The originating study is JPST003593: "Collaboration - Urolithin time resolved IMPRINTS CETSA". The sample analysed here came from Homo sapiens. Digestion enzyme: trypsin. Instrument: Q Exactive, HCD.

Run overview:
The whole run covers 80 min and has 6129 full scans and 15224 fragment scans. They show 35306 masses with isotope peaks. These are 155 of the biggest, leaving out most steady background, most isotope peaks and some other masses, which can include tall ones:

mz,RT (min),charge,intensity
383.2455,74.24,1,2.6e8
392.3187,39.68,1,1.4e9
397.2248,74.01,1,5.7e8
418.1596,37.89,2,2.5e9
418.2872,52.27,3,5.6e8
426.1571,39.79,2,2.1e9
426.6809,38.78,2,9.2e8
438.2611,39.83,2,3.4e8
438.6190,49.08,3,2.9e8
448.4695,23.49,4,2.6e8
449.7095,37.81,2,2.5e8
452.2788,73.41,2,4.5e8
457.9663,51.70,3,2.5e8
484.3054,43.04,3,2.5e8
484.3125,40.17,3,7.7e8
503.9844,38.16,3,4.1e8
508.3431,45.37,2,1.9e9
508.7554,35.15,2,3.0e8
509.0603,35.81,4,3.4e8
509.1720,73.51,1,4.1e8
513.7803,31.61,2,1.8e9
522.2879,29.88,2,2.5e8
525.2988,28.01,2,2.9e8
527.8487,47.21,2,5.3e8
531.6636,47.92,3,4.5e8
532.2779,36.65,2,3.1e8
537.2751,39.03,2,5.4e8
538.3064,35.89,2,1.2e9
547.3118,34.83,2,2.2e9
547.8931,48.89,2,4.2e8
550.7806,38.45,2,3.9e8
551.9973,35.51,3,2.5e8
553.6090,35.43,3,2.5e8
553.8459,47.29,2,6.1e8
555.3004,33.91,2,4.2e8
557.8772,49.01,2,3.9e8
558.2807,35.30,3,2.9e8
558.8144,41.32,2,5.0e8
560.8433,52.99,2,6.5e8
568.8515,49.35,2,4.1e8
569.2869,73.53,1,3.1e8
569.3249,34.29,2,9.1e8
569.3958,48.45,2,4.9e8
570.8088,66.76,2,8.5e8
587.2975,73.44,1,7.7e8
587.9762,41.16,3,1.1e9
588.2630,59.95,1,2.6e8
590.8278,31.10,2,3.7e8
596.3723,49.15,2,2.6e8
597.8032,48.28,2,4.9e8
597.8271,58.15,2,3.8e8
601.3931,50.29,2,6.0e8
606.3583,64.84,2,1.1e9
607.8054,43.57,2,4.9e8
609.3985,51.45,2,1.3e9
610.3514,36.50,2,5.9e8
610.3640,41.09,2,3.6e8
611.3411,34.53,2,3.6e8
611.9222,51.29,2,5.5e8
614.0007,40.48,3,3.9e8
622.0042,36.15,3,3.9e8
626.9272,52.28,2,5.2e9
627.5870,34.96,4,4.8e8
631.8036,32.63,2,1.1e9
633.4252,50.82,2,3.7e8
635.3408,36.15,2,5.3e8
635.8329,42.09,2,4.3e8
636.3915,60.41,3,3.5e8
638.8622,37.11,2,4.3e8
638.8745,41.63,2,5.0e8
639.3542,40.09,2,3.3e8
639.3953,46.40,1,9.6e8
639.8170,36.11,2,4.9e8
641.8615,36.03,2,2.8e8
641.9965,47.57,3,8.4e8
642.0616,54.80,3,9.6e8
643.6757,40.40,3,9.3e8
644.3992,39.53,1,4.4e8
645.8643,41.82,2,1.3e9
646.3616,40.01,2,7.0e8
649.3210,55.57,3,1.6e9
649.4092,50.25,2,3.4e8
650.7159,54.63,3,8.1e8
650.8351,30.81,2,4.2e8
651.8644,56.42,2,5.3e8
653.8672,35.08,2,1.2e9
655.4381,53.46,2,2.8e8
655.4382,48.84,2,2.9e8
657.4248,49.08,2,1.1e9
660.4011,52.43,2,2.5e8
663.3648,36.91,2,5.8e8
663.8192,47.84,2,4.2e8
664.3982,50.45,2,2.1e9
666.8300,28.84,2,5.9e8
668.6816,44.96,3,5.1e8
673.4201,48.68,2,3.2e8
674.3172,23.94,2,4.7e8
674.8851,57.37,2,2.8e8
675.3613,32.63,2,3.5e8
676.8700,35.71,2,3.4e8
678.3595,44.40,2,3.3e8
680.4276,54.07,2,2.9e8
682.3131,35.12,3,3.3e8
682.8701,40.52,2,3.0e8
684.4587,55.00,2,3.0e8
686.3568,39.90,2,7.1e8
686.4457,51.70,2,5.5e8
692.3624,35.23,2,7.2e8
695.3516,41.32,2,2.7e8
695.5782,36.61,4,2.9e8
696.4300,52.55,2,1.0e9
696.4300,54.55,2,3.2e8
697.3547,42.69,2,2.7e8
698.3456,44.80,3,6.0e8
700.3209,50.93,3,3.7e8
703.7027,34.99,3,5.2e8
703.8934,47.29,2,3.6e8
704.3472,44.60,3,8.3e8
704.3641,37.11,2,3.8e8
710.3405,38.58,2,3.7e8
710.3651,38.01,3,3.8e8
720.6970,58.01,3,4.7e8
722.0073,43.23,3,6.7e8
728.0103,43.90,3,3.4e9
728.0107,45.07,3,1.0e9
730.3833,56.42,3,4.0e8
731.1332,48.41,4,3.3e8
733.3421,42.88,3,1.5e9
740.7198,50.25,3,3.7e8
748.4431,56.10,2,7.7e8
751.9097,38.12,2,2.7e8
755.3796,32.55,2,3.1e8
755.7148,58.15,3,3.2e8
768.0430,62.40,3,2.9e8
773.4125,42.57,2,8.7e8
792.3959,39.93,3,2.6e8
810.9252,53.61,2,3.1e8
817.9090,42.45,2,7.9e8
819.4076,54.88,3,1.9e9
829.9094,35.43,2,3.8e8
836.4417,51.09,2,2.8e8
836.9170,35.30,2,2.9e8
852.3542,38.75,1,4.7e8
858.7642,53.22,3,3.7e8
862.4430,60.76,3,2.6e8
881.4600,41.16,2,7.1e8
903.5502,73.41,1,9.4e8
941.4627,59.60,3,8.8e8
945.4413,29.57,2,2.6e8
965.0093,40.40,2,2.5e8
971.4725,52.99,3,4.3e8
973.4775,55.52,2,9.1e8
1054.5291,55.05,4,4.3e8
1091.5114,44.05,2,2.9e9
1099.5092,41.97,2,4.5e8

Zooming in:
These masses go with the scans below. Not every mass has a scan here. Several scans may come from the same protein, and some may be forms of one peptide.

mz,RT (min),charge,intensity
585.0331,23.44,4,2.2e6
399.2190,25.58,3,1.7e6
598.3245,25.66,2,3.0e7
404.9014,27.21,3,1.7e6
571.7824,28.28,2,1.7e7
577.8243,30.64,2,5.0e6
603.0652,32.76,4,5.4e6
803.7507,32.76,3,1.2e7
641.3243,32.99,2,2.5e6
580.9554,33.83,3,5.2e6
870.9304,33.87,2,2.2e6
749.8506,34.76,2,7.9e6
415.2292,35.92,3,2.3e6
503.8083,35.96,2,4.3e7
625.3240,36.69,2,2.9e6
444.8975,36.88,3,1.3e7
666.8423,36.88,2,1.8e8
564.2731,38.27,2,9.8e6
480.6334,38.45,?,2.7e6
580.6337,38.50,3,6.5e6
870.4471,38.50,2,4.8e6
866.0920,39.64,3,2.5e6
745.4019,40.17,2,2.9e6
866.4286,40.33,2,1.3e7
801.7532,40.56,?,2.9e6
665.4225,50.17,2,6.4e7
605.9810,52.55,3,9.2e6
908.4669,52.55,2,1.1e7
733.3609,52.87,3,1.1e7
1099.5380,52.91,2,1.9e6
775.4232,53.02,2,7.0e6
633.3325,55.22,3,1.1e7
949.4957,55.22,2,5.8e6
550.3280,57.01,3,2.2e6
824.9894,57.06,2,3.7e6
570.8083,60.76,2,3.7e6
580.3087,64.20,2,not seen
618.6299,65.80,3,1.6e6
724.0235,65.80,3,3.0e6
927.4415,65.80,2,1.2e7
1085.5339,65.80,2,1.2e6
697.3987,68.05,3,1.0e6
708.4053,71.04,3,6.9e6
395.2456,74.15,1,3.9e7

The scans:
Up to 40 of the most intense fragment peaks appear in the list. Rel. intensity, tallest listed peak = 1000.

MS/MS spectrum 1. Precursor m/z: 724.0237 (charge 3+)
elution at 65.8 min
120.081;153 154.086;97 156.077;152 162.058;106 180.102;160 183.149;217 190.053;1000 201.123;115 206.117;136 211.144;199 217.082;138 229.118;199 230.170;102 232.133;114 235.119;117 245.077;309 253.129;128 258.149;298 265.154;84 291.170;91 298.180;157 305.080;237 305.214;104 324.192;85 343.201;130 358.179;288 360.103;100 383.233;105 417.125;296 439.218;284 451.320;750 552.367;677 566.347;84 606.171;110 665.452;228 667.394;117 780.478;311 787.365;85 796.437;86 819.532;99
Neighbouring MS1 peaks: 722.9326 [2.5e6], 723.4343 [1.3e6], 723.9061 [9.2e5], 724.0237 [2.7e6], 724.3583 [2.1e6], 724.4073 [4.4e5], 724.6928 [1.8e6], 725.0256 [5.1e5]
Ion assignments: 451.320 y1 +K[TMTpro], 552.367 y2 +T, 665.452 y3 +L, 780.478 y4 +D, 190.053 b1 +[Acetyl]-M[Oxidation], 305.080 b2 +D, 606.171 b5 +EDG, 162.058 a1, 183.149 internal-LP-CO, 201.123 internal-ID-CO, 211.144 internal-LP, 217.082 internal-DE-CO, 229.118 internal-ID, 245.077 internal-DE, 358.179 internal-PLM[Oxidation], 360.103 internal-DED, 417.125 internal-DEDG, 305.214 intact tag
Proposed peptides:
- [Acetyl]-M[Oxidation]DEDGLPLM[Oxidation]GSGIDLTK[TMTpro] (prob. 0.90)
Protein: WASH complex subunit 3 (WASHC3, Q9Y3C0)

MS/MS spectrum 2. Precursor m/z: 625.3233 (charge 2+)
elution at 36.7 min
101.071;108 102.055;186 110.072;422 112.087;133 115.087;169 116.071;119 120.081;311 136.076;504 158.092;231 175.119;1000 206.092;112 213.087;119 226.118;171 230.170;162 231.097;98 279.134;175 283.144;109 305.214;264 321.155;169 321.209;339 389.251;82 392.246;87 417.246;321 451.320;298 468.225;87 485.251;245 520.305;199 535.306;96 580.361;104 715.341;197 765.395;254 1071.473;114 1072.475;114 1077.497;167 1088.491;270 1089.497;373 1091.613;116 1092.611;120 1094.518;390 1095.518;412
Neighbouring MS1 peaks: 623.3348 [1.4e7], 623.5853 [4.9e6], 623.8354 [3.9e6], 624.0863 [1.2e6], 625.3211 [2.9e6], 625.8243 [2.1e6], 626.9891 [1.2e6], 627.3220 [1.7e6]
Ion assignments: 175.119 y1 +R, 485.251 y3 +FY, 715.341 y5 +TE, 535.306 b2 +[TMTpro]-TE, 765.395 b4 +TE, 158.092 y1-NH3, 321.155 y2-NH3, 468.225 y3-NH3, 102.055 E immonium, 112.087 R-NH3 immonium, 120.081 F immonium, 136.076 Y immonium, 305.214 intact tag
Proposed peptides:
- [TMTpro]-TETEFYR (prob. 0.85)
Protein: Beta-mannosidase (MANBA, O00462)

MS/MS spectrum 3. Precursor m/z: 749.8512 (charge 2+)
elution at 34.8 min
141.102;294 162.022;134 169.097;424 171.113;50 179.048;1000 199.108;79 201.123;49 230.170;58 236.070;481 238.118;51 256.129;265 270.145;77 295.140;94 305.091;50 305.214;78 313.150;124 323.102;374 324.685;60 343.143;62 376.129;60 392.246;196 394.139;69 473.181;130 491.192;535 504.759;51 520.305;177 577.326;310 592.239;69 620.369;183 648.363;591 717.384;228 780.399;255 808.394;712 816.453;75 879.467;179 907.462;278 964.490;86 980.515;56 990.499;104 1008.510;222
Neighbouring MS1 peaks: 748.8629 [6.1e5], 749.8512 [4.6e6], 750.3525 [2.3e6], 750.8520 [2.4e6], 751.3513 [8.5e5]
Ion assignments: 179.048 y1 +C[Carbamidomethyl], 236.070 y2 +G, 323.102 y3 +S, 394.139 y4 +A, 491.192 y5 +P, 592.239 y6 +T, 392.246 b1 +[TMTpro]-S, 520.305 b2 +Q, 577.326 b3 +G, 648.363 b4 +A, 808.394 b5 +C[Carbamidomethyl], 907.462 b6 +V, 1008.510 b7 +T, 305.091 y3-H2O, 376.129 y4-H2O, 473.181 y5-H2O, 990.499 b7-H2O, 620.369 a4, 780.399 a5, 879.467 a6, 980.515 a7, 141.102 internal-PA-CO, 169.097 internal-PA, 171.113 internal-TP-CO, 199.108 internal-TP, 201.123 internal-VT, 238.118 internal-PAS-H2O, 256.129 internal-PAS, 270.145 internal-TPA, 313.150 internal-PASG, 305.214 intact tag
Proposed peptides:
- [TMTpro]-SQGAC[Carbamidomethyl]VTPASGC[Carbamidomethyl] (prob. 0.99)
Protein: GTP-binding protein 1 (GTPBP1, O00178)

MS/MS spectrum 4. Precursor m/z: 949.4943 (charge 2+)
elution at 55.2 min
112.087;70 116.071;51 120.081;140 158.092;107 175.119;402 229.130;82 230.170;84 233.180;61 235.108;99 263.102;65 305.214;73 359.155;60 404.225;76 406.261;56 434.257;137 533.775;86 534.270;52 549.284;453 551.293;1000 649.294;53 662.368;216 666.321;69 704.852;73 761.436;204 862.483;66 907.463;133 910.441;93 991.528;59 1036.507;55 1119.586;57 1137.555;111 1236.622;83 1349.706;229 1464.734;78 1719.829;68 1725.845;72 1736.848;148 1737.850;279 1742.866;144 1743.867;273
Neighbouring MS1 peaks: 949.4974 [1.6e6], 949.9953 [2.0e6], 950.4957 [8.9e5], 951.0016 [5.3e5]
Ion assignments: 175.119 y1 +R, 404.225 y4 +SAA, 551.293 y5 +F, 666.321 y6 +D, 907.463 y8 +QI, 1036.507 y9 +E, 1137.555 y10 +T, 1236.622 y11 +V, 1349.706 y12 +I, 1464.734 y13 +D, 434.257 b1 +[TMTpro]-E, 549.284 b2 +D, 662.368 b3 +I, 761.436 b4 +V, 862.483 b5 +T, 991.528 b6 +E, 1119.586 b7 +Q, 158.092 y1-NH3, 229.130 y2-NH3, 534.270 y5-NH3, 649.294 y6-NH3, 406.261 a1, 235.108 internal-FS, 263.102 internal-DF, 359.155 internal-TEQ, 112.087 R-NH3 immonium, 120.081 F immonium, 305.214 intact tag
Proposed peptides:
- [TMTpro]-EDIVTEQIDFSAAR (prob. 0.99)
Protein: PALM2-AKAP2 fusion protein (PALM2AKAP2, Q9Y2D5)

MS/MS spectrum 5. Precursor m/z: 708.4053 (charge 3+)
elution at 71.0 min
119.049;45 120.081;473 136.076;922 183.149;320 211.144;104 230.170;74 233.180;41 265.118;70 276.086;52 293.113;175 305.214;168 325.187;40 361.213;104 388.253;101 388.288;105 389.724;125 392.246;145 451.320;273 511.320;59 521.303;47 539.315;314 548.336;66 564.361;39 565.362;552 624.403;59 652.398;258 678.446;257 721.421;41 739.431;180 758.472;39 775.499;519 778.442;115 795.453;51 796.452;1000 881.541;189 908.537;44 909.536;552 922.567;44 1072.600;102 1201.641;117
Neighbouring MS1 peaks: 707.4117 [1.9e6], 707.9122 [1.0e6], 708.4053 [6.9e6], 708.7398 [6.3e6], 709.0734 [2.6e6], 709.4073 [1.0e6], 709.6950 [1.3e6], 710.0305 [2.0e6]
Ion assignments: 451.320 y1 +K[TMTpro], 565.362 y2 +N, 678.446 y3 +L, 775.499 y4 +P, 388.253 y4(2+), 922.567 y5 +F, 392.246 b1 +[TMTpro]-S, 539.315 b2 +F, 652.398 b3 +L, 739.431 b4 +S, 796.452 b5 +G, 909.536 b6 +L, 1072.600 b7 +Y, 1201.641 b8 +E, 548.336 y2-NH3, 758.472 y4-NH3, 521.303 b2-H2O, 721.421 b4-H2O, 778.442 b5-H2O, 511.320 a2, 624.403 a3, 881.541 a6, 183.149 internal-PL-CO, 211.144 internal-PL, 265.118 internal-YE-CO, 293.113 internal-YE, 325.187 internal-PLN, 120.081 F immonium, 136.076 Y immonium, 305.214 intact tag
Proposed peptides:
- [TMTpro]-SFLSGLYEFPLNK[TMTpro] (prob. 0.99)
Protein: tRNA (adenine(58)-N(1))-methyltransferase non-catalytic subunit TRM6 (TRMT6, Q9UJA5)

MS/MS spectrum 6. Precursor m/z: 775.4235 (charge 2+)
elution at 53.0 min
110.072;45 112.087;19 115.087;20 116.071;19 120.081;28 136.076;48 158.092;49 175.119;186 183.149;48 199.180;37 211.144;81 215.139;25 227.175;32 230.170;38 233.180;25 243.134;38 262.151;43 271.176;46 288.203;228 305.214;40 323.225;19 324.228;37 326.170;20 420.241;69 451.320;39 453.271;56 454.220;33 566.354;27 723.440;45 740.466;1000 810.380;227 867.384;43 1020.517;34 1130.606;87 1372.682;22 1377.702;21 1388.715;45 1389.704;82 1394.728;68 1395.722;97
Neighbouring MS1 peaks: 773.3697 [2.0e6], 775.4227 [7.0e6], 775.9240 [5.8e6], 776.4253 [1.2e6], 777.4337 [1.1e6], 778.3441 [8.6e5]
Ion assignments: 175.119 y1 +R, 288.203 y2 +L, 740.466 y6, 1130.606 y10, 420.241 b1 +[TMTpro]-D, 810.380 b5, 1020.517 b7 +PL, 158.092 y1-NH3, 271.176 y2-NH3, 723.440 y6-NH3, 183.149 internal-PL-CO, 199.180 internal-LL-CO, 211.144 internal-PL, 215.139 internal-LE-CO, 227.175 internal-LL, 243.134 internal-LE, 324.228 internal-PLL, 326.170 internal-DPL, 453.271 internal-PLLE, 566.354 internal-PLLEL, 112.087 R-NH3 immonium, 305.214 intact tag
Proposed peptides:
- [TMTpro]-DTSSDPLLELR (prob. 0.99)
Protein: WD repeat-containing protein 74 (WDR74, Q6RFH5)

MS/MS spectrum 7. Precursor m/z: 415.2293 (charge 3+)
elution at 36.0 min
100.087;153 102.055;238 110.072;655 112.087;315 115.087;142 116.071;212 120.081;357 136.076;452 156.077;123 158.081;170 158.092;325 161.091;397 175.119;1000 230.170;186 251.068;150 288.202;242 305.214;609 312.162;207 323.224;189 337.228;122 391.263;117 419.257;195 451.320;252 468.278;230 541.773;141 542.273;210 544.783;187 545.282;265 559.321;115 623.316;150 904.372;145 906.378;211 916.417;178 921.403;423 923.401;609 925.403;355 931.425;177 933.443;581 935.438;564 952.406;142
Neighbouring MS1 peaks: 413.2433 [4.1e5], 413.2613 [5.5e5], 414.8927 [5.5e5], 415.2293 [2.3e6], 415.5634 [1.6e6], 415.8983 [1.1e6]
Ion assignments: 175.119 y1 +R, 288.202 y2 +L, 559.321 y5 +AAE, 468.278 b1 +[TMTpro]-Y, 158.092 y1-NH3, 102.055 E immonium, 112.087 R-NH3 immonium, 136.076 Y immonium, 305.214 intact tag
Proposed peptides:
- [TMTpro]-YSEAAELR with an M+1 precursor (prob. 0.90)
Protein: PALM2-AKAP2 fusion protein (PALM2AKAP2, Q9Y2D5)

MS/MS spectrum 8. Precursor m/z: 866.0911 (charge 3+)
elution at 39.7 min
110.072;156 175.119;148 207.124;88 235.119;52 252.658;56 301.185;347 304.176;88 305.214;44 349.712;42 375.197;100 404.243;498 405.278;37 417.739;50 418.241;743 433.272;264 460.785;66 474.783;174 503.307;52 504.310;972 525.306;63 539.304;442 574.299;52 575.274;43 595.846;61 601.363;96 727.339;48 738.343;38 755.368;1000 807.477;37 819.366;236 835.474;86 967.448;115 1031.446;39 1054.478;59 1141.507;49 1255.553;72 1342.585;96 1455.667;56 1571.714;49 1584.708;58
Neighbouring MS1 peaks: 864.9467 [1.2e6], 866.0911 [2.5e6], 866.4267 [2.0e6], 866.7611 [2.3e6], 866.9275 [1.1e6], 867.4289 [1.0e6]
Ion assignments: 175.119 y1 +R, 375.197 y3 +AE, 575.274 y5 +AE, 819.366 y7 +PM[Oxidation], 1031.446 y9 +PD, 433.272 b1 +[TMTpro]-Q, 504.310 b2 +A, 601.363 b3 +P, 835.474 b5 +PH, 418.241 b5(2+), 474.783 b6(2+) +I, 539.304 b7(2+) +E, 595.846 b8(2+) +L, 755.368 y7-CH4SO, 967.448 y9-CH4SO, 1054.478 y10-CH4SO, 1141.507 y11-CH4SO, 1255.553 y12-CH4SO, 1342.585 y13-CH4SO, 1455.667 y14-CH4SO, 1584.708 y15-CH4SO, 405.278 a1, 807.477 a5, 207.124 internal-PH-CO, 235.119 internal-PH, 574.299 internal-PPHIE, 110.072 H immonium, 305.214 intact tag
Proposed peptides:
- [TMTpro]-QAPPHIELSNSSPDPM[Oxidation]AEAER (prob. 0.99)
Protein: PALM2-AKAP2 fusion protein (PALM2AKAP2, Q9Y2D5)

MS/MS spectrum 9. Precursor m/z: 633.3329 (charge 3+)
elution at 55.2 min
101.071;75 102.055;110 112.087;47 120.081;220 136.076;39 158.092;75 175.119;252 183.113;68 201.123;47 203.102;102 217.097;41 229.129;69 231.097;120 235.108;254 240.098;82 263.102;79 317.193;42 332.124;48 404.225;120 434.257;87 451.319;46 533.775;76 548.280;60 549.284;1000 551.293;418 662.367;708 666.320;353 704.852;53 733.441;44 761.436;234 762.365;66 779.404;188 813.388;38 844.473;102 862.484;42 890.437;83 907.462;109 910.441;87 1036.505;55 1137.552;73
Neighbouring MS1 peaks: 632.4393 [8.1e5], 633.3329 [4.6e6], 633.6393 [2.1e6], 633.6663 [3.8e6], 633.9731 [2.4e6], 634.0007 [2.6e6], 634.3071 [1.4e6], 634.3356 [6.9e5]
Same neutral mass as scan 4, in a different charge state and at about the same time. Recurring here: scan 4's b5, y1, y4, y5, y6, y8, y9 and y10.
Ion assignments: 175.119 y1 +R, 317.193 y3 +AA, 404.225 y4 +S, 551.293 y5 +F, 666.320 y6 +D, 779.404 y7 +I, 907.462 y8 +Q, 1036.505 y9 +E, 1137.552 y10 +T, 434.257 b1 +[TMTpro]-E, 549.284 b2 +D, 662.367 b3 +I, 761.436 b4 +V, 862.484 b5 +T, 158.092 y1-NH3, 229.129 y2-NH3, 890.437 y8-NH3, 844.473 b5-H2O, 733.441 a4, 183.113 internal-VT-H2O, 201.123 internal-VT, 203.102 internal-TE-CO, 217.097 internal-FS-H2O, 231.097 internal-TE, 235.108 internal-FS, 263.102 internal-DF, 101.071 Q immonium, 102.055 E immonium, 112.087 R-NH3 immonium, 120.081 F immonium
Proposed peptides:
- [TMTpro]-EDIVTEQIDFSAAR (prob. 0.99)
Protein: PALM2-AKAP2 fusion protein (PALM2AKAP2, Q9Y2D5)

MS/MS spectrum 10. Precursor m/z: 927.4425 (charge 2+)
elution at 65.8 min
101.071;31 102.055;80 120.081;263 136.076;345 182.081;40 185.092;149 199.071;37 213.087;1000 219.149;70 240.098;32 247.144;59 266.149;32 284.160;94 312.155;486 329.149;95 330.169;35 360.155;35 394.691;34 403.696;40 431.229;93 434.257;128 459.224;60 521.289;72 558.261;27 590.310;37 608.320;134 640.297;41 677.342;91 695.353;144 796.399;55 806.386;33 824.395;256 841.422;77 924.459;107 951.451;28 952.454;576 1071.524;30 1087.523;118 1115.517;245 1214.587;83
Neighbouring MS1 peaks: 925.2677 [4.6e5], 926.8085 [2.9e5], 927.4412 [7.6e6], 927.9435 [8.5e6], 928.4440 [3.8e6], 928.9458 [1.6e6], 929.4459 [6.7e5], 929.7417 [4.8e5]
Ion assignments: 182.081 y1 +Y, 329.149 y2 +F, 640.297 y5 +PDV, 434.257 b1 +[TMTpro]-E, 521.289 b2 +S, 608.320 b3 +S, 695.353 b4 +S, 824.395 b5 +E, 952.454 b6 +Q, 1115.517 b7 +Y, 1214.587 b8 +V, 590.310 b3-H2O, 677.342 b4-H2O, 806.386 b5-H2O, 796.399 a5, 924.459 a6, 1087.523 a7, 185.092 internal-PD-CO, 213.087 internal-PD, 219.149 internal-VF-CO, 247.144 internal-VF, 312.155 internal-VPD, 459.224 internal-PDVF, 101.071 Q immonium, 102.055 E immonium, 120.081 F immonium, 136.076 Y immonium
Proposed peptides:
- [TMTpro]-ESSSEQYVPDVFY (prob. 0.99)
Protein: Nuclear protein localization protein 4 homolog (NPLOC4, Q8TAT6)

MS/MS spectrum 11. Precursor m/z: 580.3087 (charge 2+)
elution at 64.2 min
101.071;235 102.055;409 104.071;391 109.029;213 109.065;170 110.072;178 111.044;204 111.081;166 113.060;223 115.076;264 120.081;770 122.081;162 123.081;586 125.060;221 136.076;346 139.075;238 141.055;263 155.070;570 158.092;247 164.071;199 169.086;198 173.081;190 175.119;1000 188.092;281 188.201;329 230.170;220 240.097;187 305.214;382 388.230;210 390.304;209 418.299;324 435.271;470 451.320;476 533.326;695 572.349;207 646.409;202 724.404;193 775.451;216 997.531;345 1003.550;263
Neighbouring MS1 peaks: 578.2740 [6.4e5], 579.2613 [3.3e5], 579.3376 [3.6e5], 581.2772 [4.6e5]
Ion assignments: no ion series assigned
Proposed peptides: none found

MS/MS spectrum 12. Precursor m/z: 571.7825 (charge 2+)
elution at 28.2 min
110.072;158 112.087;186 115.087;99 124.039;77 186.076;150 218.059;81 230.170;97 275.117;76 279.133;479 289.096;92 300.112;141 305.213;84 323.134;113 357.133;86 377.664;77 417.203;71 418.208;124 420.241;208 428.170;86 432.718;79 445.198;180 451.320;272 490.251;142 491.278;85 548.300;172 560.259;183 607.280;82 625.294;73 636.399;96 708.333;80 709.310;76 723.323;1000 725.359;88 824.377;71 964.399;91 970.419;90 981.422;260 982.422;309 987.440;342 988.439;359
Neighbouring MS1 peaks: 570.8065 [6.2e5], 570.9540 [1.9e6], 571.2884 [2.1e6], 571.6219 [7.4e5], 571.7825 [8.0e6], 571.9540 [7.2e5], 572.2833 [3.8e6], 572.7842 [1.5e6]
Ion assignments: 279.133 y2 +PY, 723.323 y6, 420.241 b1 +[TMTpro]-D, 491.278 b2 +A, 548.300 b3 +G, 708.333 b4 +C[Carbamidomethyl], 432.718 b5(2+) +R, 418.208 y3-NH3, 289.096 internal-AGC[Carbamidomethyl], 445.198 internal-AGC[Carbamidomethyl]R, 112.087 R-NH3 immonium, 305.213 intact tag
Proposed peptides:
- [TMTpro]-DAGC[Carbamidomethyl]RPY (prob. 0.90)
Protein: Dual specificity mitogen-activated protein kinase kinase 4 (MAP2K4, P45985)

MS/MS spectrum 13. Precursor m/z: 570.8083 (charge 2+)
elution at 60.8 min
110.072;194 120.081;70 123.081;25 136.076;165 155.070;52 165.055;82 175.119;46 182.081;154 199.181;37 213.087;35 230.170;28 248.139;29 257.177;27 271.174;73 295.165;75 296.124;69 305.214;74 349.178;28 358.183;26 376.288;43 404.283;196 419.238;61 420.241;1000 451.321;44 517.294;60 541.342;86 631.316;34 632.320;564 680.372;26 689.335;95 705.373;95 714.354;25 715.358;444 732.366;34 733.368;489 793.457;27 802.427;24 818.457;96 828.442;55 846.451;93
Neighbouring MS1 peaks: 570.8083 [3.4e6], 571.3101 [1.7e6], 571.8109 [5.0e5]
Ion assignments: 182.081 y1 +Y, 295.165 y2 +L, 420.241 b1 +[TMTpro]-D, 517.294 b2 +P, 632.320 b3 +D, 733.368 b4 +T, 846.451 b5 +L, 715.358 b4-H2O, 828.442 b5-H2O, 705.373 a4, 818.457 a5, 213.087 internal-PD, 136.076 Y immonium, 305.214 intact tag
Proposed peptides:
- [TMTpro]-DPDTLLY (prob. 0.99)
Protein: Nuclear receptor-binding factor 2 (NRBF2, Q96F24)

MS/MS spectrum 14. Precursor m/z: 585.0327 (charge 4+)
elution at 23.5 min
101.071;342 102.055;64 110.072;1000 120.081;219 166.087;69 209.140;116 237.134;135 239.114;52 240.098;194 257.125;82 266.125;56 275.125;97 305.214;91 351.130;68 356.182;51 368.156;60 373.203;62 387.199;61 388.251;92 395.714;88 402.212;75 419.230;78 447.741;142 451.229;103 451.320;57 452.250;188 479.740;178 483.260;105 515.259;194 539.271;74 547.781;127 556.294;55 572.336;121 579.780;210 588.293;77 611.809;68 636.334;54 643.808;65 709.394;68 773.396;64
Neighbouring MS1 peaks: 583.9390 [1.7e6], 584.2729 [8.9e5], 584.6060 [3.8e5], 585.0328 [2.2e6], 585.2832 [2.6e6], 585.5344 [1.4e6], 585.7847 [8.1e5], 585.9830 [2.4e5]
Ion assignments: 166.087 y1 +F, 402.212 y3 +HV, 539.271 y4 +H, 452.250 b1 +[TMTpro]-M[Oxidation], 636.334 b3 +PS, 773.396 b4 +H, 387.199 b4(2+), 451.229 b5(2+) +Q, 479.740 b6(2+) +G, 515.259 b7(2+) +A, 579.780 b8(2+) +E, 643.808 b9(2+) +Q, 572.336 b3-CH4SO, 709.394 b4-CH4SO, 209.140 internal-HV-CO, 237.134 internal-HV, 257.125 internal-QQ, 266.125 internal-HQ, 275.125 internal-HH, 101.071 Q immonium, 102.055 E immonium, 110.072 H immonium, 120.081 F immonium, 305.214 intact tag
Proposed peptides:
- [TMTpro]-M[Oxidation]PSHQGAEQQQQQHHVF (prob. 0.99)
Protein: Protein transport protein Sec31A (SEC31A, O94979)

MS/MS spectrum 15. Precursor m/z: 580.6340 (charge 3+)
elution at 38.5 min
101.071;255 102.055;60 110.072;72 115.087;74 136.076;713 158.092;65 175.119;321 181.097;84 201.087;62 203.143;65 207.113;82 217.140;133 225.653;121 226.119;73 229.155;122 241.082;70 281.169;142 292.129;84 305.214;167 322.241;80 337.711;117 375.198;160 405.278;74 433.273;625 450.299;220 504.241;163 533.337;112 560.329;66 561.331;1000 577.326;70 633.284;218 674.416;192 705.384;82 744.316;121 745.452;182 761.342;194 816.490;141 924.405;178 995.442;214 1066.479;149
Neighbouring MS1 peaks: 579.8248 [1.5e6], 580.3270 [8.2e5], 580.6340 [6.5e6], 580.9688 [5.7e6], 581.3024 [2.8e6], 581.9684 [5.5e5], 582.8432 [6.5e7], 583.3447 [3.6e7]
Ion assignments: 175.119 y1 +R, 375.198 y3 +AE, 504.241 y4 +E, 633.284 y5 +E, 761.342 y6 +Q, 924.405 y7 +Y, 995.442 y8 +A, 1066.479 y9 +A, 433.273 b1 +[TMTpro]-Q, 561.331 b2 +Q, 674.416 b3 +L, 745.452 b4 +A, 816.490 b5 +A, 158.092 y1-NH3, 744.316 y6-NH3, 405.278 a1, 533.337 a2, 201.087 internal-EA, 292.129 internal-YQ, 101.071 Q immonium, 102.055 E immonium, 136.076 Y immonium, 305.214 intact tag
Proposed peptides:
- [TMTpro]-QQLAAYQEEAER (prob. 0.99)
Protein: Homer protein homolog 1 (HOMER1, Q86YM7)

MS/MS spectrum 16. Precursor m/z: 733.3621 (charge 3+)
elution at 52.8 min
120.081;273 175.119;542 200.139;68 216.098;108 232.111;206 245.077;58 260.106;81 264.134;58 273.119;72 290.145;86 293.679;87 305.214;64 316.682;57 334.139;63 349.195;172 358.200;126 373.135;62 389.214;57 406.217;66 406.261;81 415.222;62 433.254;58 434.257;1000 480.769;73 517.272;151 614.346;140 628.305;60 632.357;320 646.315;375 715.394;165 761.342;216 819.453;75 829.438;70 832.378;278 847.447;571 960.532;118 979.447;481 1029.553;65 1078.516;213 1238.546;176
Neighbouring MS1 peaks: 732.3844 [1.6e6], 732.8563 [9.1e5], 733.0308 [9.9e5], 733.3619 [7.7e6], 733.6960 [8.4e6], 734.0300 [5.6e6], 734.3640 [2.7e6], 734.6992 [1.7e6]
Ion assignments: 175.119 y1 +R, 290.145 y2 +D, 389.214 y3 +V, 517.272 y4 +Q, 646.315 y5 +E, 761.342 y6 +D, 832.378 y7 +A, 979.447 y8 +F, 1078.516 y9 +V, 1238.546 y10 +C[Carbamidomethyl], 434.257 b1 +[TMTpro]-E, 632.357 b3 +PT, 847.447 b5 +TN, 960.532 b6 +I, 273.119 y2-NH3, 628.305 y5-H2O, 614.346 b3-H2O, 715.394 b4-H2O, 829.438 b5-H2O, 406.261 a1, 819.453 a5, 216.098 internal-TN, 232.111 internal-C[Carbamidomethyl]V-CO, 245.077 internal-DE, 260.106 internal-C[Carbamidomethyl]V, 334.139 internal-FAD, 373.135 internal-DEQ, 120.081 F immonium, 305.214 intact tag
Proposed peptides:
- [TMTpro]-EPTTNIC[Carbamidomethyl]VFADEQVDR (prob. 0.99)
Protein: Trans-3-hydroxy-L-proline dehydratase (L3HYPDH, Q96EM0)

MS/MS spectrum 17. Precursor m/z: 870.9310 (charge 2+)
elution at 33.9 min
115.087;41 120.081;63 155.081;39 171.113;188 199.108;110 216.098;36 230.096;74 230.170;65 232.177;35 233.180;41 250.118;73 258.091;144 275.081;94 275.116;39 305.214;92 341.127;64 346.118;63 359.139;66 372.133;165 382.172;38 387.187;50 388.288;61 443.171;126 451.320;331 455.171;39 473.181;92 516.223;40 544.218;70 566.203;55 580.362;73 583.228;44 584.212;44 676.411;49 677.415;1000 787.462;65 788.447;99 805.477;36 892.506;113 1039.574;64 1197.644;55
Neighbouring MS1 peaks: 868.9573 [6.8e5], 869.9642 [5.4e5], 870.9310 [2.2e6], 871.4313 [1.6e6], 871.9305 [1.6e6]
Ion assignments: 451.320 y1 +K[TMTpro], 580.362 y2 +E, 677.415 y3 +P, 805.477 y4 +Q, 892.506 y5 +S, 1039.574 y6 +F, 1197.644 y8 +GT, 199.108 b2 +TP, 359.139 b3 +C[Carbamidomethyl], 473.181 b4 +N, 544.218 b5 +A, 787.462 y4-H2O, 788.447 y4-NH3, 341.127 b3-H2O, 455.171 b4-H2O, 583.228 b6-H2O, 584.212 b6-NH3, 171.113 a2, 516.223 a5, 216.098 internal-SQ, 230.096 internal-PC[Carbamidomethyl]-CO, 258.091 internal-PC[Carbamidomethyl], 275.081 internal-C[Carbamidomethyl]N, 346.118 internal-C[Carbamidomethyl]NA, 372.133 internal-PC[Carbamidomethyl]N, 443.171 internal-PC[Carbamidomethyl]NA, 120.081 F immonium, 305.214 intact tag
Proposed peptides:
- TPC[Carbamidomethyl]NAGTFSQPEK[TMTpro] (prob. 0.99)
Protein: Mitotic checkpoint protein BUB3 (BUB3, O43684)

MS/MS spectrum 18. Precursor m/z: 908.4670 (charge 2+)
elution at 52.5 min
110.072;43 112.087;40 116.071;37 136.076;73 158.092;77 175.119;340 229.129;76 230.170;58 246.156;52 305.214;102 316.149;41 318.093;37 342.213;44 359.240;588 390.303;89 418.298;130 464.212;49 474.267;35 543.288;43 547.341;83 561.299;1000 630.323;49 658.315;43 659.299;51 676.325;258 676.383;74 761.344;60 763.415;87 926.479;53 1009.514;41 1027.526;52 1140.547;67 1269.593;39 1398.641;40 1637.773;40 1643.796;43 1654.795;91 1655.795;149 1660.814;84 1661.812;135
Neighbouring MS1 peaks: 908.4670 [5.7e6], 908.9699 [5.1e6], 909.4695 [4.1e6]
Ion assignments: 175.119 y1 +R, 246.156 y2 +A, 359.240 y3 +L, 474.267 y4 +D, 561.299 y5 +S, 676.325 y6 +N[Deamidated], 1140.547 y10, 1269.593 y11 +E, 1398.641 y12 +E, 418.298 b1 +[TMTpro]-L, 547.341 b2 +E, 676.383 b3 +E, 763.415 b4 +S, 926.479 b5 +Y, 1027.526 b6 +T, 158.092 y1-NH3, 229.129 y2-NH3, 342.213 y3-NH3, 543.288 y5-H2O, 658.315 y6-H2O, 659.299 y6-NH3, 1009.514 b6-H2O, 390.303 a1, 316.149 internal-LN[Deamidated]S, 318.093 internal-N[Deamidated]SD, 112.087 R-NH3 immonium, 136.076 Y immonium, 305.214 intact tag
Proposed peptides:
- [TMTpro]-LEESYTLN[Deamidated]SDLAR (prob. 0.99)
Protein: Leukocyte elastase inhibitor (SERPINB1, P30740)

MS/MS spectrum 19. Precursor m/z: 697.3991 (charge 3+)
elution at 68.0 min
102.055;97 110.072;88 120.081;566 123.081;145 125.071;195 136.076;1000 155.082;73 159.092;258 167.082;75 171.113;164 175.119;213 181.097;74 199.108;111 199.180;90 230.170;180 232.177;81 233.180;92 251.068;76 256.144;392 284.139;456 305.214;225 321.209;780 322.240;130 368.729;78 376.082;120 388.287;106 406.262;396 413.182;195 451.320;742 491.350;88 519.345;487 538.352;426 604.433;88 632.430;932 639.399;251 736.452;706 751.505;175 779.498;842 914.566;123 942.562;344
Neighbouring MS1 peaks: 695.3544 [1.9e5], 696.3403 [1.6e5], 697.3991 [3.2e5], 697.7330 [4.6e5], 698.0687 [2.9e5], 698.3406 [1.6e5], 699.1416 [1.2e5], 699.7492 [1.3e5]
Ion assignments: 451.320 y1 +K[TMTpro], 538.352 y2 +S, 639.399 y3 +T, 736.452 y4 +P, 368.729 y4(2+), 406.262 b1 +[TMTpro]-T, 519.345 b2 +I, 632.430 b3 +L, 779.498 b4 +F, 942.562 b5 +Y, 491.350 a2, 604.433 a3, 751.505 a4, 914.566 a5, 171.113 internal-PT-CO, 181.097 internal-PT-H2O, 199.108 internal-PT, 256.144 internal-PW-CO, 284.139 internal-PW, 413.182 internal-PWE, 102.055 E immonium, 120.081 F immonium, 136.076 Y immonium, 159.092 W immonium, 305.214 intact tag
Proposed peptides:
- [TMTpro]-TILFYPWEPTSK[TMTpro] (prob. 0.99)
Protein: Beta-mannosidase (MANBA, O00462)

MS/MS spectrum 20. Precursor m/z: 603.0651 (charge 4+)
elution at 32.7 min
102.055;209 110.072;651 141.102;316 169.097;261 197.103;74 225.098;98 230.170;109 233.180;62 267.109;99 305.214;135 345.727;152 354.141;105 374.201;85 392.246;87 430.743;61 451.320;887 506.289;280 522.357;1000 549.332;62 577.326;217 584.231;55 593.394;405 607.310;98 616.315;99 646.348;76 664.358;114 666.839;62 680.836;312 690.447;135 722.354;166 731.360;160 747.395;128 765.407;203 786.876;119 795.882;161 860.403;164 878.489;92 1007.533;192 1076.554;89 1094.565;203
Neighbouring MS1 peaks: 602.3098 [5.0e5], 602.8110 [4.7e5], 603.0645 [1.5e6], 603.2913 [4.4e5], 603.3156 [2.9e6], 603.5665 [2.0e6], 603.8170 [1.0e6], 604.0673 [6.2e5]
Ion assignments: 451.320 y1 +K[TMTpro], 522.357 y2 +A, 593.394 y3 +A, 690.447 y4 +P, 345.727 y4(2+), 392.246 b1 +[TMTpro]-S, 506.289 b2 +N, 577.326 b3 +A, 664.358 b4 +S, 765.407 b5 +T, 878.489 b6 +L, 1007.533 b7 +E, 1094.565 b8 +S, 616.315 b9(2+) +H, 680.836 b10(2+) +E, 731.360 b11(2+) +T, 795.882 b12(2+) +E, 860.403 b13(2+) +E, 646.348 b4-H2O, 747.395 b5-H2O, 1076.554 b8-H2O, 607.310 b9-H2O(2+), 722.354 b11-H2O(2+), 786.876 b12-H2O(2+), 549.332 a3, 141.102 internal-PA-CO, 169.097 internal-PA, 197.103 internal-SH-CO, 225.098 internal-SH, 267.109 internal-HE, 354.141 internal-ESH, 102.055 E immonium, 110.072 H immonium, 305.214 intact tag
Proposed peptides:
- [TMTpro]-SNASTLESHETEEPAAK[TMTpro] (prob. 0.99)
Protein: tRNA (adenine(58)-N(1))-methyltransferase non-catalytic subunit TRM6 (TRMT6, Q9UJA5)

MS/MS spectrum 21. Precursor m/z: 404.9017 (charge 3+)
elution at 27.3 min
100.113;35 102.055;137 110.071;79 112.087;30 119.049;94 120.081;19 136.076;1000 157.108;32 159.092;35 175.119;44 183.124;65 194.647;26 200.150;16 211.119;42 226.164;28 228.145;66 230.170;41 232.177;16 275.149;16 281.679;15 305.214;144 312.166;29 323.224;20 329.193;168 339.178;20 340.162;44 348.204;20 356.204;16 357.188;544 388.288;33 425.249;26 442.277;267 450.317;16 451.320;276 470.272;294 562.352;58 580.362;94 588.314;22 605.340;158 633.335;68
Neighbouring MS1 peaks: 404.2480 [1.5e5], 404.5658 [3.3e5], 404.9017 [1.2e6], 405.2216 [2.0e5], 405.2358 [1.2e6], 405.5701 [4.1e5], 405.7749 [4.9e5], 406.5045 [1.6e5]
Ion assignments: 451.320 y1 +K[TMTpro], 226.164 y1(2+), 580.362 y2 +E, 228.145 b2 +RA, 357.188 b3 +E, 470.272 b4 +L, 633.335 b5 +Y, 562.352 y2-H2O, 281.679 y2-H2O(2+), 211.119 b2-NH3, 339.178 b3-H2O, 340.162 b3-NH3, 200.150 a2, 329.193 a3, 442.277 a4, 605.340 a5, 102.055 E immonium, 112.087 R-NH3 immonium, 136.076 Y immonium, 305.214 intact tag
Proposed peptides:
- RAELYEK[TMTpro] (prob. 0.98)
Protein: Tetratricopeptide repeat protein 1 (TTC1, Q99614)

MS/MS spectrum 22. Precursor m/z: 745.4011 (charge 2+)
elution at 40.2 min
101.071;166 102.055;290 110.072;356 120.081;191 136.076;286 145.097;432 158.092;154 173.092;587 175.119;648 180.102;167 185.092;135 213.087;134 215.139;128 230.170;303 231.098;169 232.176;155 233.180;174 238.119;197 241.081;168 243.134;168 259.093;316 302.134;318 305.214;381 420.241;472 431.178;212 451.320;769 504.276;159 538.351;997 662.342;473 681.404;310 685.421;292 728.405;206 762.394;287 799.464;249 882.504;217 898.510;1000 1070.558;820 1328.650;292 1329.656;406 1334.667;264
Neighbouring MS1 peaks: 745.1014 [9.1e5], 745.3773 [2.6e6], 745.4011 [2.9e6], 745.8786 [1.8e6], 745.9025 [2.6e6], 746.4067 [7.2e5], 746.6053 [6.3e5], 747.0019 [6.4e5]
Ion assignments: 175.119 y1 +R, 728.405 y7, 898.510 y9 +GL, 1070.558 y11 +GD, 420.241 b1 +[TMTpro]-N[Deamidated], 762.394 b5, 158.092 y1-NH3, 101.071 Q immonium, 305.214 intact tag
Proposed peptides:
- [TMTpro]-N[Deamidated]GDGLPSAVAQR (prob. 0.50)
Protein: Nucleoporin NUP188 (NUP188, Q5SRE5), if the peptide is right

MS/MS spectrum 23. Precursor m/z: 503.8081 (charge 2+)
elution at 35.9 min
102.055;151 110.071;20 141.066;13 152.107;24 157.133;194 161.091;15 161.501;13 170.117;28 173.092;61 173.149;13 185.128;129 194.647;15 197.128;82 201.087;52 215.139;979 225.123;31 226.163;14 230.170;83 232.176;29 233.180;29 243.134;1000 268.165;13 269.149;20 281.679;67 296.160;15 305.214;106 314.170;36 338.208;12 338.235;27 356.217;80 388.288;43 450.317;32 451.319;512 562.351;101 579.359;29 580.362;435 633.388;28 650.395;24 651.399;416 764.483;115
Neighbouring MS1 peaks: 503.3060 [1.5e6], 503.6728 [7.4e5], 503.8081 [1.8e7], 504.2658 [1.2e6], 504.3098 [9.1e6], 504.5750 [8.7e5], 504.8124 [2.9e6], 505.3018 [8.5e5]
Ion assignments: no ion series assigned
Proposed peptides: unassigned

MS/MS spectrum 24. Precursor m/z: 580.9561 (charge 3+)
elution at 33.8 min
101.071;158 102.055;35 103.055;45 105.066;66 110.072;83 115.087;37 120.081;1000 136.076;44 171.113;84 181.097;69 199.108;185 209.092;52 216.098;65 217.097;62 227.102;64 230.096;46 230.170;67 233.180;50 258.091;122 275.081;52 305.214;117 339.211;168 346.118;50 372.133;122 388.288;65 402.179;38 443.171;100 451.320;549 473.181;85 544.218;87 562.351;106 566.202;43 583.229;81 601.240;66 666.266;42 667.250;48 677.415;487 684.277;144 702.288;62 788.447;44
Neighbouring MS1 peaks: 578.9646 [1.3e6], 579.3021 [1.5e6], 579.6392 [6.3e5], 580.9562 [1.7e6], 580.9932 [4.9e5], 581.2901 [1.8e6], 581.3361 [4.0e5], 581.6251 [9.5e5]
Same neutral mass as scan 17, at another charge and at about the same time. Shared peaks include that scan's b2, b4, b5, y1 and y3.
Ion assignments: 451.320 y1 +K[TMTpro], 677.415 y3 +PE, 339.211 y3(2+), 199.108 b2 +TP, 473.181 b4 +C[Carbamidomethyl]N, 544.218 b5 +A, 601.240 b6 +G, 702.288 b7 +T, 562.351 y2-H2O, 788.447 y4-NH3, 181.097 b2-H2O, 583.229 b6-H2O, 684.277 b7-H2O, 171.113 a2, 209.092 internal-PE-H2O, 216.098 internal-SQ, 227.102 internal-PE, 230.096 internal-PC[Carbamidomethyl]-CO, 258.091 internal-PC[Carbamidomethyl], 275.081 internal-C[Carbamidomethyl]N, 346.118 internal-C[Carbamidomethyl]NA, 372.133 internal-PC[Carbamidomethyl]N, 443.171 internal-PC[Carbamidomethyl]NA, 101.071 Q immonium, 102.055 E immonium, 120.081 F immonium, 305.214 intact tag
Proposed peptides:
- TPC[Carbamidomethyl]NAGTFSQPEK[TMTpro] (prob. 0.99)
Protein: Mitotic checkpoint protein BUB3 (BUB3, O43684)

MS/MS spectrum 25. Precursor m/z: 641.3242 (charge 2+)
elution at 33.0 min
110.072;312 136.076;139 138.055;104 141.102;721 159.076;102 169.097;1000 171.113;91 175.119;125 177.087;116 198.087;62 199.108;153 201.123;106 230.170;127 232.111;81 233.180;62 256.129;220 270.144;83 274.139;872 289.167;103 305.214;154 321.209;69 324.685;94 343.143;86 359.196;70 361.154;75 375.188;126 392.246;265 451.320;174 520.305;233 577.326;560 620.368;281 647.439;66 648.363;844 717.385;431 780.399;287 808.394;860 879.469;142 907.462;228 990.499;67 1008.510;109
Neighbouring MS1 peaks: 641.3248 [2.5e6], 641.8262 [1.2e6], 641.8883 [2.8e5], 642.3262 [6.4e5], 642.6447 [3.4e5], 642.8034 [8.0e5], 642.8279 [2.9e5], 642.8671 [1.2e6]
Against scan 3, this peptide measures about 217.05 Da lighter. The peaks in common include scan 3's b1, b2, b3, b4, b5, b6 and b7. Moved by the same mass: that scan's y4 to 177.087 (y2 here), y5 to 274.139 (y3 here), y6 to 375.188 (y4 here).
Ion assignments: 177.087 y2 +AS, 274.139 y3 +P, 375.188 y4 +T, 392.246 b1 +[TMTpro]-S, 520.305 b2 +Q, 577.326 b3 +G, 648.363 b4 +A, 808.394 b5 +C[Carbamidomethyl], 907.462 b6 +V, 1008.510 b7 +T, 159.076 y2-H2O, 256.129 y3-H2O, 990.499 b7-H2O, 620.368 a4, 780.399 a5, 879.469 a6, 141.102 internal-PA-CO, 169.097 internal-PA, 171.113 internal-TP-CO, 199.108 internal-TP, 201.123 internal-VT, 270.144 internal-TPA, 343.143 internal-C[Carbamidomethyl]VT-H2O, 361.154 internal-C[Carbamidomethyl]VT, 305.214 intact tag
Proposed peptides:
- [TMTpro]-SQGAC[Carbamidomethyl]VTPAS (prob. 0.99)
Protein: GTP-binding protein 1 (GTPBP1, O00178)

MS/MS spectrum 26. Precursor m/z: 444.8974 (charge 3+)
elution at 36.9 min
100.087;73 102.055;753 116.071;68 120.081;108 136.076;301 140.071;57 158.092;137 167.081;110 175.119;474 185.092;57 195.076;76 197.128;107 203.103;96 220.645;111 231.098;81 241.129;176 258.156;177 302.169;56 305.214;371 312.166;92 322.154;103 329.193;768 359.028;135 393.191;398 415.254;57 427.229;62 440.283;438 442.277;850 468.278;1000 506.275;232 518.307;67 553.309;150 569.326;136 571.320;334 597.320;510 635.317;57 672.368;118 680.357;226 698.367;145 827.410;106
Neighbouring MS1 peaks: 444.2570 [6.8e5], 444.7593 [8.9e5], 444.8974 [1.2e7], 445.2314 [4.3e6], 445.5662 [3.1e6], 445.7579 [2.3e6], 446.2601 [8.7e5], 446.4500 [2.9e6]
Ion assignments: 175.119 y1 +R, 322.154 y2 +M[Oxidation], 393.191 y3 +A, 506.275 y4 +L, 635.317 y5 +E, 468.278 b1 +[TMTpro]-Y, 597.320 b2 +E, 698.367 b3 +T, 827.410 b4 +E, 158.092 y1-NH3, 258.156 y2-CH4SO, 329.193 y3-CH4SO, 442.277 y4-CH4SO, 571.320 y5-CH4SO, 672.368 y6-CH4SO, 680.357 b3-H2O, 440.283 a1, 569.326 a2, 203.103 internal-ET-CO, 231.098 internal-ET, 102.055 E immonium, 136.076 Y immonium, 305.214 intact tag
Proposed peptides:
- [TMTpro]-YETELAM[Oxidation]R (prob. 0.99)
Protein: Keratin, type I cytoskeletal 18 (KRT18, P05783) (or a close relative)

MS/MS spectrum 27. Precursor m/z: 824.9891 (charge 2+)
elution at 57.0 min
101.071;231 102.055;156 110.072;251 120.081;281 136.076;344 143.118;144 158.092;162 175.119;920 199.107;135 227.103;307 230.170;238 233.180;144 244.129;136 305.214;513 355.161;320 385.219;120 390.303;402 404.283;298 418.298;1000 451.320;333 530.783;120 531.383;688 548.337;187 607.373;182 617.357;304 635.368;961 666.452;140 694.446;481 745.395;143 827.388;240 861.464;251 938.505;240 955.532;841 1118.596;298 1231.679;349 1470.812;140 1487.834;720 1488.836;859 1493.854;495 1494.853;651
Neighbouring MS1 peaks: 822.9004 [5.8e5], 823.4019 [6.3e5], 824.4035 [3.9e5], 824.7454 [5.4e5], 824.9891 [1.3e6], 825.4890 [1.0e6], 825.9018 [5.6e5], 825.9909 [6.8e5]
Ion assignments: 175.119 y1 +R, 745.395 y7, 955.532 y9 +PL, 1118.596 y10 +Y, 1231.679 y11 +L, 418.298 b1 +[TMTpro]-L, 531.383 b2 +L, 694.446 b3 +Y, 158.092 y1-NH3, 385.219 y3-NH3, 938.505 y9-NH3, 390.303 a1, 666.452 a3, 101.071 Q immonium, 136.076 Y immonium, 305.214 intact tag
Proposed peptides:
- [TMTpro]-LLYPLGGQTNLR (prob. 0.90)
Protein: Nucleoporin NUP188 (NUP188, Q5SRE5)

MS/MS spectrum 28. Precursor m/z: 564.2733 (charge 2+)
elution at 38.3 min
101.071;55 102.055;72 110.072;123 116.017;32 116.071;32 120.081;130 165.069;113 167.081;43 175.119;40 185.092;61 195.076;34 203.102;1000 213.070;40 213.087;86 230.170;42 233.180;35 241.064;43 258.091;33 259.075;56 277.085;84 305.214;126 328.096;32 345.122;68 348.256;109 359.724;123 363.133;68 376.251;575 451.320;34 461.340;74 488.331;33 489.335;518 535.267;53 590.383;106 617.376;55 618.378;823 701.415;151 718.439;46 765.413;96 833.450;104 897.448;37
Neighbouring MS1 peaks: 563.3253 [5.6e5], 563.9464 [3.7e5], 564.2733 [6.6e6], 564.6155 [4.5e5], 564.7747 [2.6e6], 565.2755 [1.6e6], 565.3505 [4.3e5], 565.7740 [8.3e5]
Ion assignments: 203.102 y2 +PS, 363.133 y3 +C[Carbamidomethyl], 376.251 b1 +[TMTpro]-A, 489.335 b2 +L, 618.378 b3 +E, 765.413 b4 +M[Oxidation], 185.092 y2-H2O, 345.122 y3-H2O, 701.415 b4-CH4SO, 348.256 a1, 461.340 a2, 590.383 a3, 258.091 internal-C[Carbamidomethyl]P, 259.075 internal-EM[Oxidation]-H2O, 277.085 internal-EM[Oxidation], 102.055 E immonium, 305.214 intact tag
Proposed peptides:
- [TMTpro]-ALEM[Oxidation]C[Carbamidomethyl]PS (prob. 0.98)
Protein: Tetratricopeptide repeat protein 1 (TTC1, Q99614)

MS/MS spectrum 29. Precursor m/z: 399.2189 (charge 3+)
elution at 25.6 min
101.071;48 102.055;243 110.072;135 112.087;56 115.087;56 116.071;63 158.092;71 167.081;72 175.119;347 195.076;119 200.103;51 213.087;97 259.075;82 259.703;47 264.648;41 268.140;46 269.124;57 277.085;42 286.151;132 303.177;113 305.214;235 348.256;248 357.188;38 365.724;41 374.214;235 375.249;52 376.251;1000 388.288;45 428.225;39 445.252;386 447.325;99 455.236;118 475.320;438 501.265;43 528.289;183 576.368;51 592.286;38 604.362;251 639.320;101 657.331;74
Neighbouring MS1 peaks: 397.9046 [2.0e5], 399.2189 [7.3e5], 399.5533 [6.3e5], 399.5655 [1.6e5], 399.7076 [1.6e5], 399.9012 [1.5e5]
Ion assignments: 175.119 y1 +R, 303.177 y2 +Q, 374.214 y3 +A, 445.252 y4 +A, 592.286 y5 +M[Oxidation], 376.251 b1 +[TMTpro]-A, 475.320 b2 +V, 604.362 b3 +E, 158.092 y1-NH3, 286.151 y2-NH3, 357.188 y3-NH3, 428.225 y4-NH3, 528.289 y5-CH4SO, 657.331 y6-CH4SO, 348.256 a1, 447.325 a2, 576.368 a3, 200.103 internal-AQ, 259.075 internal-EM[Oxidation]-H2O, 277.085 internal-EM[Oxidation], 101.071 Q immonium, 102.055 E immonium, 112.087 R-NH3 immonium, 305.214 intact tag
Proposed peptides:
- [TMTpro]-AVEM[Oxidation]AAQR (prob. 0.99)
Protein: Glycerol-3-phosphate phosphatase (PGP, A6NDG6)

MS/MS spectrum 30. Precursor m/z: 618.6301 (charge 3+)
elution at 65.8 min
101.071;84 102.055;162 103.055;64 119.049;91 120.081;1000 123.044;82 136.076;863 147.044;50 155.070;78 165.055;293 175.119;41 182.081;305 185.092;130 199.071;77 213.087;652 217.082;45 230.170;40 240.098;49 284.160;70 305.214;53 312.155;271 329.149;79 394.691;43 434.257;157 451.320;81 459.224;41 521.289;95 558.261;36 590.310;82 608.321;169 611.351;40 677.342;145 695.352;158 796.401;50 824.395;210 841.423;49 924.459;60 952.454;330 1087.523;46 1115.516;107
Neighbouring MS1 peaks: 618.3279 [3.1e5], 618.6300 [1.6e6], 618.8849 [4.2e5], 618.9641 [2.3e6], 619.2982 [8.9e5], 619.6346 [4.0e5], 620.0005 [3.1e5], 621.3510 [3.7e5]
The same neutral mass as scan 10, at another charge and at about the same time. The peaks in common include scan 10's b2, b3, b4, b5, b6, b7, y1 and y2.
Ion assignments: 182.081 y1 +Y, 329.149 y2 +F, 434.257 b1 +[TMTpro]-E, 521.289 b2 +S, 608.321 b3 +S, 695.352 b4 +S, 824.395 b5 +E, 952.454 b6 +Q, 1115.516 b7 +Y, 590.310 b3-H2O, 677.342 b4-H2O, 796.401 a5, 924.459 a6, 1087.523 a7, 185.092 internal-PD-CO, 199.071 internal-SE-H2O, 213.087 internal-PD, 217.082 internal-SE, 312.155 internal-VPD, 459.224 internal-PDVF, 101.071 Q immonium, 102.055 E immonium, 120.081 F immonium, 136.076 Y immonium, 305.214 intact tag
Proposed peptides:
- [TMTpro]-ESSSEQYVPDVFY (prob. 0.99)
Protein: Nuclear protein localization protein 4 homolog (NPLOC4, Q8TAT6)

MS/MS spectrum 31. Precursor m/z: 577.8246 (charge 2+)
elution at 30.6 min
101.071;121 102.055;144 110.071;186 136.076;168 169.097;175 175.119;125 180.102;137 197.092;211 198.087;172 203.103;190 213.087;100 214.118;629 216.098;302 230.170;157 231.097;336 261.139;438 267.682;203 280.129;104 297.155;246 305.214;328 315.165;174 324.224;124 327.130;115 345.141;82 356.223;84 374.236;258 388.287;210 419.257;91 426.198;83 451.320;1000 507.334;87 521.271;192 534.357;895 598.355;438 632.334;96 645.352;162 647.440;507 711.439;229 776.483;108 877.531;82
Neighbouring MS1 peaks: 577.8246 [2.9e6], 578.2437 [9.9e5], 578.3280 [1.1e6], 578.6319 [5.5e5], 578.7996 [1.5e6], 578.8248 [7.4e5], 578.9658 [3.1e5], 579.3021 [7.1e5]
Ion assignments: 451.320 y1 +K[TMTpro], 598.355 y2 +M[Oxidation], 711.439 y3 +L, 214.118 b2 +VN, 315.165 b3 +T, 534.357 y2-CH4SO, 647.440 y3-CH4SO, 776.483 y4-CH4SO, 877.531 y5-CH4SO, 197.092 b2-NH3, 297.155 b3-H2O, 426.198 b4-H2O, 327.130 internal-NTE-H2O, 345.141 internal-NTE, 102.055 E immonium, 305.214 intact tag
Proposed peptides:
- VNTELM[Oxidation]K[TMTpro] (prob. 0.99)
Protein: Tripeptidyl-peptidase 1 (TPP1, O14773)

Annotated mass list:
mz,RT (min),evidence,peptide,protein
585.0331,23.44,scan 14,[TMTpro]-M[Oxidation]PSHQGAEQQQQQHHVF,SEC31A
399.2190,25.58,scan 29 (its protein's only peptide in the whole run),[TMTpro]-AVEM[Oxidation]AAQR,PGP (rests on one peptide)
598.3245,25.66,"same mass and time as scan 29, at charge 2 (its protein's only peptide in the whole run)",[TMTpro]-AVEM[Oxidation]AAQR,PGP (rests on one peptide)
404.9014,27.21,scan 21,RAELYEK[TMTpro],TTC1
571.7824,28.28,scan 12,[TMTpro]-DAGC[Carbamidomethyl]RPY,MAP2K4
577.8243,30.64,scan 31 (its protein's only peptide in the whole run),VNTELM[Oxidation]K[TMTpro],TPP1 (rests on one peptide)
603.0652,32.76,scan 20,[TMTpro]-SNASTLESHETEEPAAK[TMTpro],TRMT6
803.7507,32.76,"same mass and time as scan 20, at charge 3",[TMTpro]-SNASTLESHETEEPAAK[TMTpro],TRMT6
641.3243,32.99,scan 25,[TMTpro]-SQGAC[Carbamidomethyl]VTPAS,GTPBP1
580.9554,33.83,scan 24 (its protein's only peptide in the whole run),TPC[Carbamidomethyl]NAGTFSQPEK[TMTpro],BUB3 (rests on one peptide)
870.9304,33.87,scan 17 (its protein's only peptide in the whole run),TPC[Carbamidomethyl]NAGTFSQPEK[TMTpro],BUB3 (rests on one peptide)
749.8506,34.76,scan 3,[TMTpro]-SQGAC[Carbamidomethyl]VTPASGC[Carbamidomethyl],GTPBP1
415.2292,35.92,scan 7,[TMTpro]-YSEAAELR with an M+1 precursor,PALM2AKAP2
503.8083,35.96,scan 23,no label,-
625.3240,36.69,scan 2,[TMTpro]-TETEFYR,MANBA
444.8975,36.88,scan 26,[TMTpro]-YETELAM[Oxidation]R,KRT18 (or a close relative)
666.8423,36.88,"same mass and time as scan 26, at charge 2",[TMTpro]-YETELAM[Oxidation]R,KRT18 (or a close relative)
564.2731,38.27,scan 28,[TMTpro]-ALEM[Oxidation]C[Carbamidomethyl]PS,TTC1
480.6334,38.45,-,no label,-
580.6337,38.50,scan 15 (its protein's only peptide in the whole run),[TMTpro]-QQLAAYQEEAER,HOMER1 (rests on one peptide)
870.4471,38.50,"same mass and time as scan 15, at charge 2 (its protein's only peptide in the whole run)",[TMTpro]-QQLAAYQEEAER,HOMER1 (rests on one peptide)
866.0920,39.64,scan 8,[TMTpro]-QAPPHIELSNSSPDPM[Oxidation]AEAER,PALM2AKAP2
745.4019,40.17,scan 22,[TMTpro]-N[Deamidated]GDGLPSAVAQR (uncertain),"NUP188, if the peptide is right"
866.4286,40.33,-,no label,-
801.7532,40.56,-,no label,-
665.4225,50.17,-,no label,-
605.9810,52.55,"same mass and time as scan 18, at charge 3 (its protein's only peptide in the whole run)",[TMTpro]-LEESYTLN[Deamidated]SDLAR,SERPINB1 (rests on one peptide)
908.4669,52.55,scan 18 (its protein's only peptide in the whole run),[TMTpro]-LEESYTLN[Deamidated]SDLAR,SERPINB1 (rests on one peptide)
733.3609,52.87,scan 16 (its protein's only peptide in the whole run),[TMTpro]-EPTTNIC[Carbamidomethyl]VFADEQVDR,L3HYPDH (rests on one peptide)
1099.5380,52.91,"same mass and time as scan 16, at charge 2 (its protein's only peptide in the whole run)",[TMTpro]-EPTTNIC[Carbamidomethyl]VFADEQVDR,L3HYPDH (rests on one peptide)
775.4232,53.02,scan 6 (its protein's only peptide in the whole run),[TMTpro]-DTSSDPLLELR,WDR74 (rests on one peptide)
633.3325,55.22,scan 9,[TMTpro]-EDIVTEQIDFSAAR,PALM2AKAP2
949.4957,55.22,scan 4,[TMTpro]-EDIVTEQIDFSAAR,PALM2AKAP2
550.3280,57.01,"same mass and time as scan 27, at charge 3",[TMTpro]-LLYPLGGQTNLR,NUP188
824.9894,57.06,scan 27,[TMTpro]-LLYPLGGQTNLR,NUP188
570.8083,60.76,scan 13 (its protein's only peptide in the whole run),[TMTpro]-DPDTLLY,NRBF2 (rests on one peptide)
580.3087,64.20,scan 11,no label,-
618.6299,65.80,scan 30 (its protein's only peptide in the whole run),[TMTpro]-ESSSEQYVPDVFY,NPLOC4 (rests on one peptide)
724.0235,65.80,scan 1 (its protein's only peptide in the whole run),[Acetyl]-M[Oxidation]DEDGLPLM[Oxidation]GSGIDLTK[TMTpro],WASHC3 (rests on one peptide)
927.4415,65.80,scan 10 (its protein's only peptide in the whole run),[TMTpro]-ESSSEQYVPDVFY,NPLOC4 (rests on one peptide)
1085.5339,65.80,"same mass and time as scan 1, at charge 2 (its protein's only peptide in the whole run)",[Acetyl]-M[Oxidation]DEDGLPLM[Oxidation]GSGIDLTK[TMTpro],WASHC3 (rests on one peptide)
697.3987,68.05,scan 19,[TMTpro]-TILFYPWEPTSK[TMTpro],MANBA
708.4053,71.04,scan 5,[TMTpro]-SFLSGLYEFPLNK[TMTpro],TRMT6
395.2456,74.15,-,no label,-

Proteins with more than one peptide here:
- Scans 2 and 19: 2 peptides of Beta-mannosidase (MANBA, O00462). These scans cover residues 632-638 and 852-863 of its 879 residues.
- Scans 3 and 25: 2 peptides of GTP-binding protein 1 (GTPBP1, O00178). These scans cover residues 658-669 of its 669 residues.
- Scans 4, 7, 8 and 9: 3 peptides of PALM2-AKAP2 fusion protein (PALM2AKAP2, Q9Y2D5). These scans cover residues 341-361, 545-558 and 915-922 of its 1103 residues.
- Scans 5 and 20: 2 peptides of tRNA (adenine(58)-N(1))-methyltransferase non-catalytic subunit TRM6 (TRMT6, Q9UJA5). These scans cover residues 249-261 and 472-488 of its 497 residues.
- Scans 21 and 28: 2 peptides of Tetratricopeptide repeat protein 1 (TTC1, Q99614). These scans cover residues 142-148 and 195-201 of its 292 residues.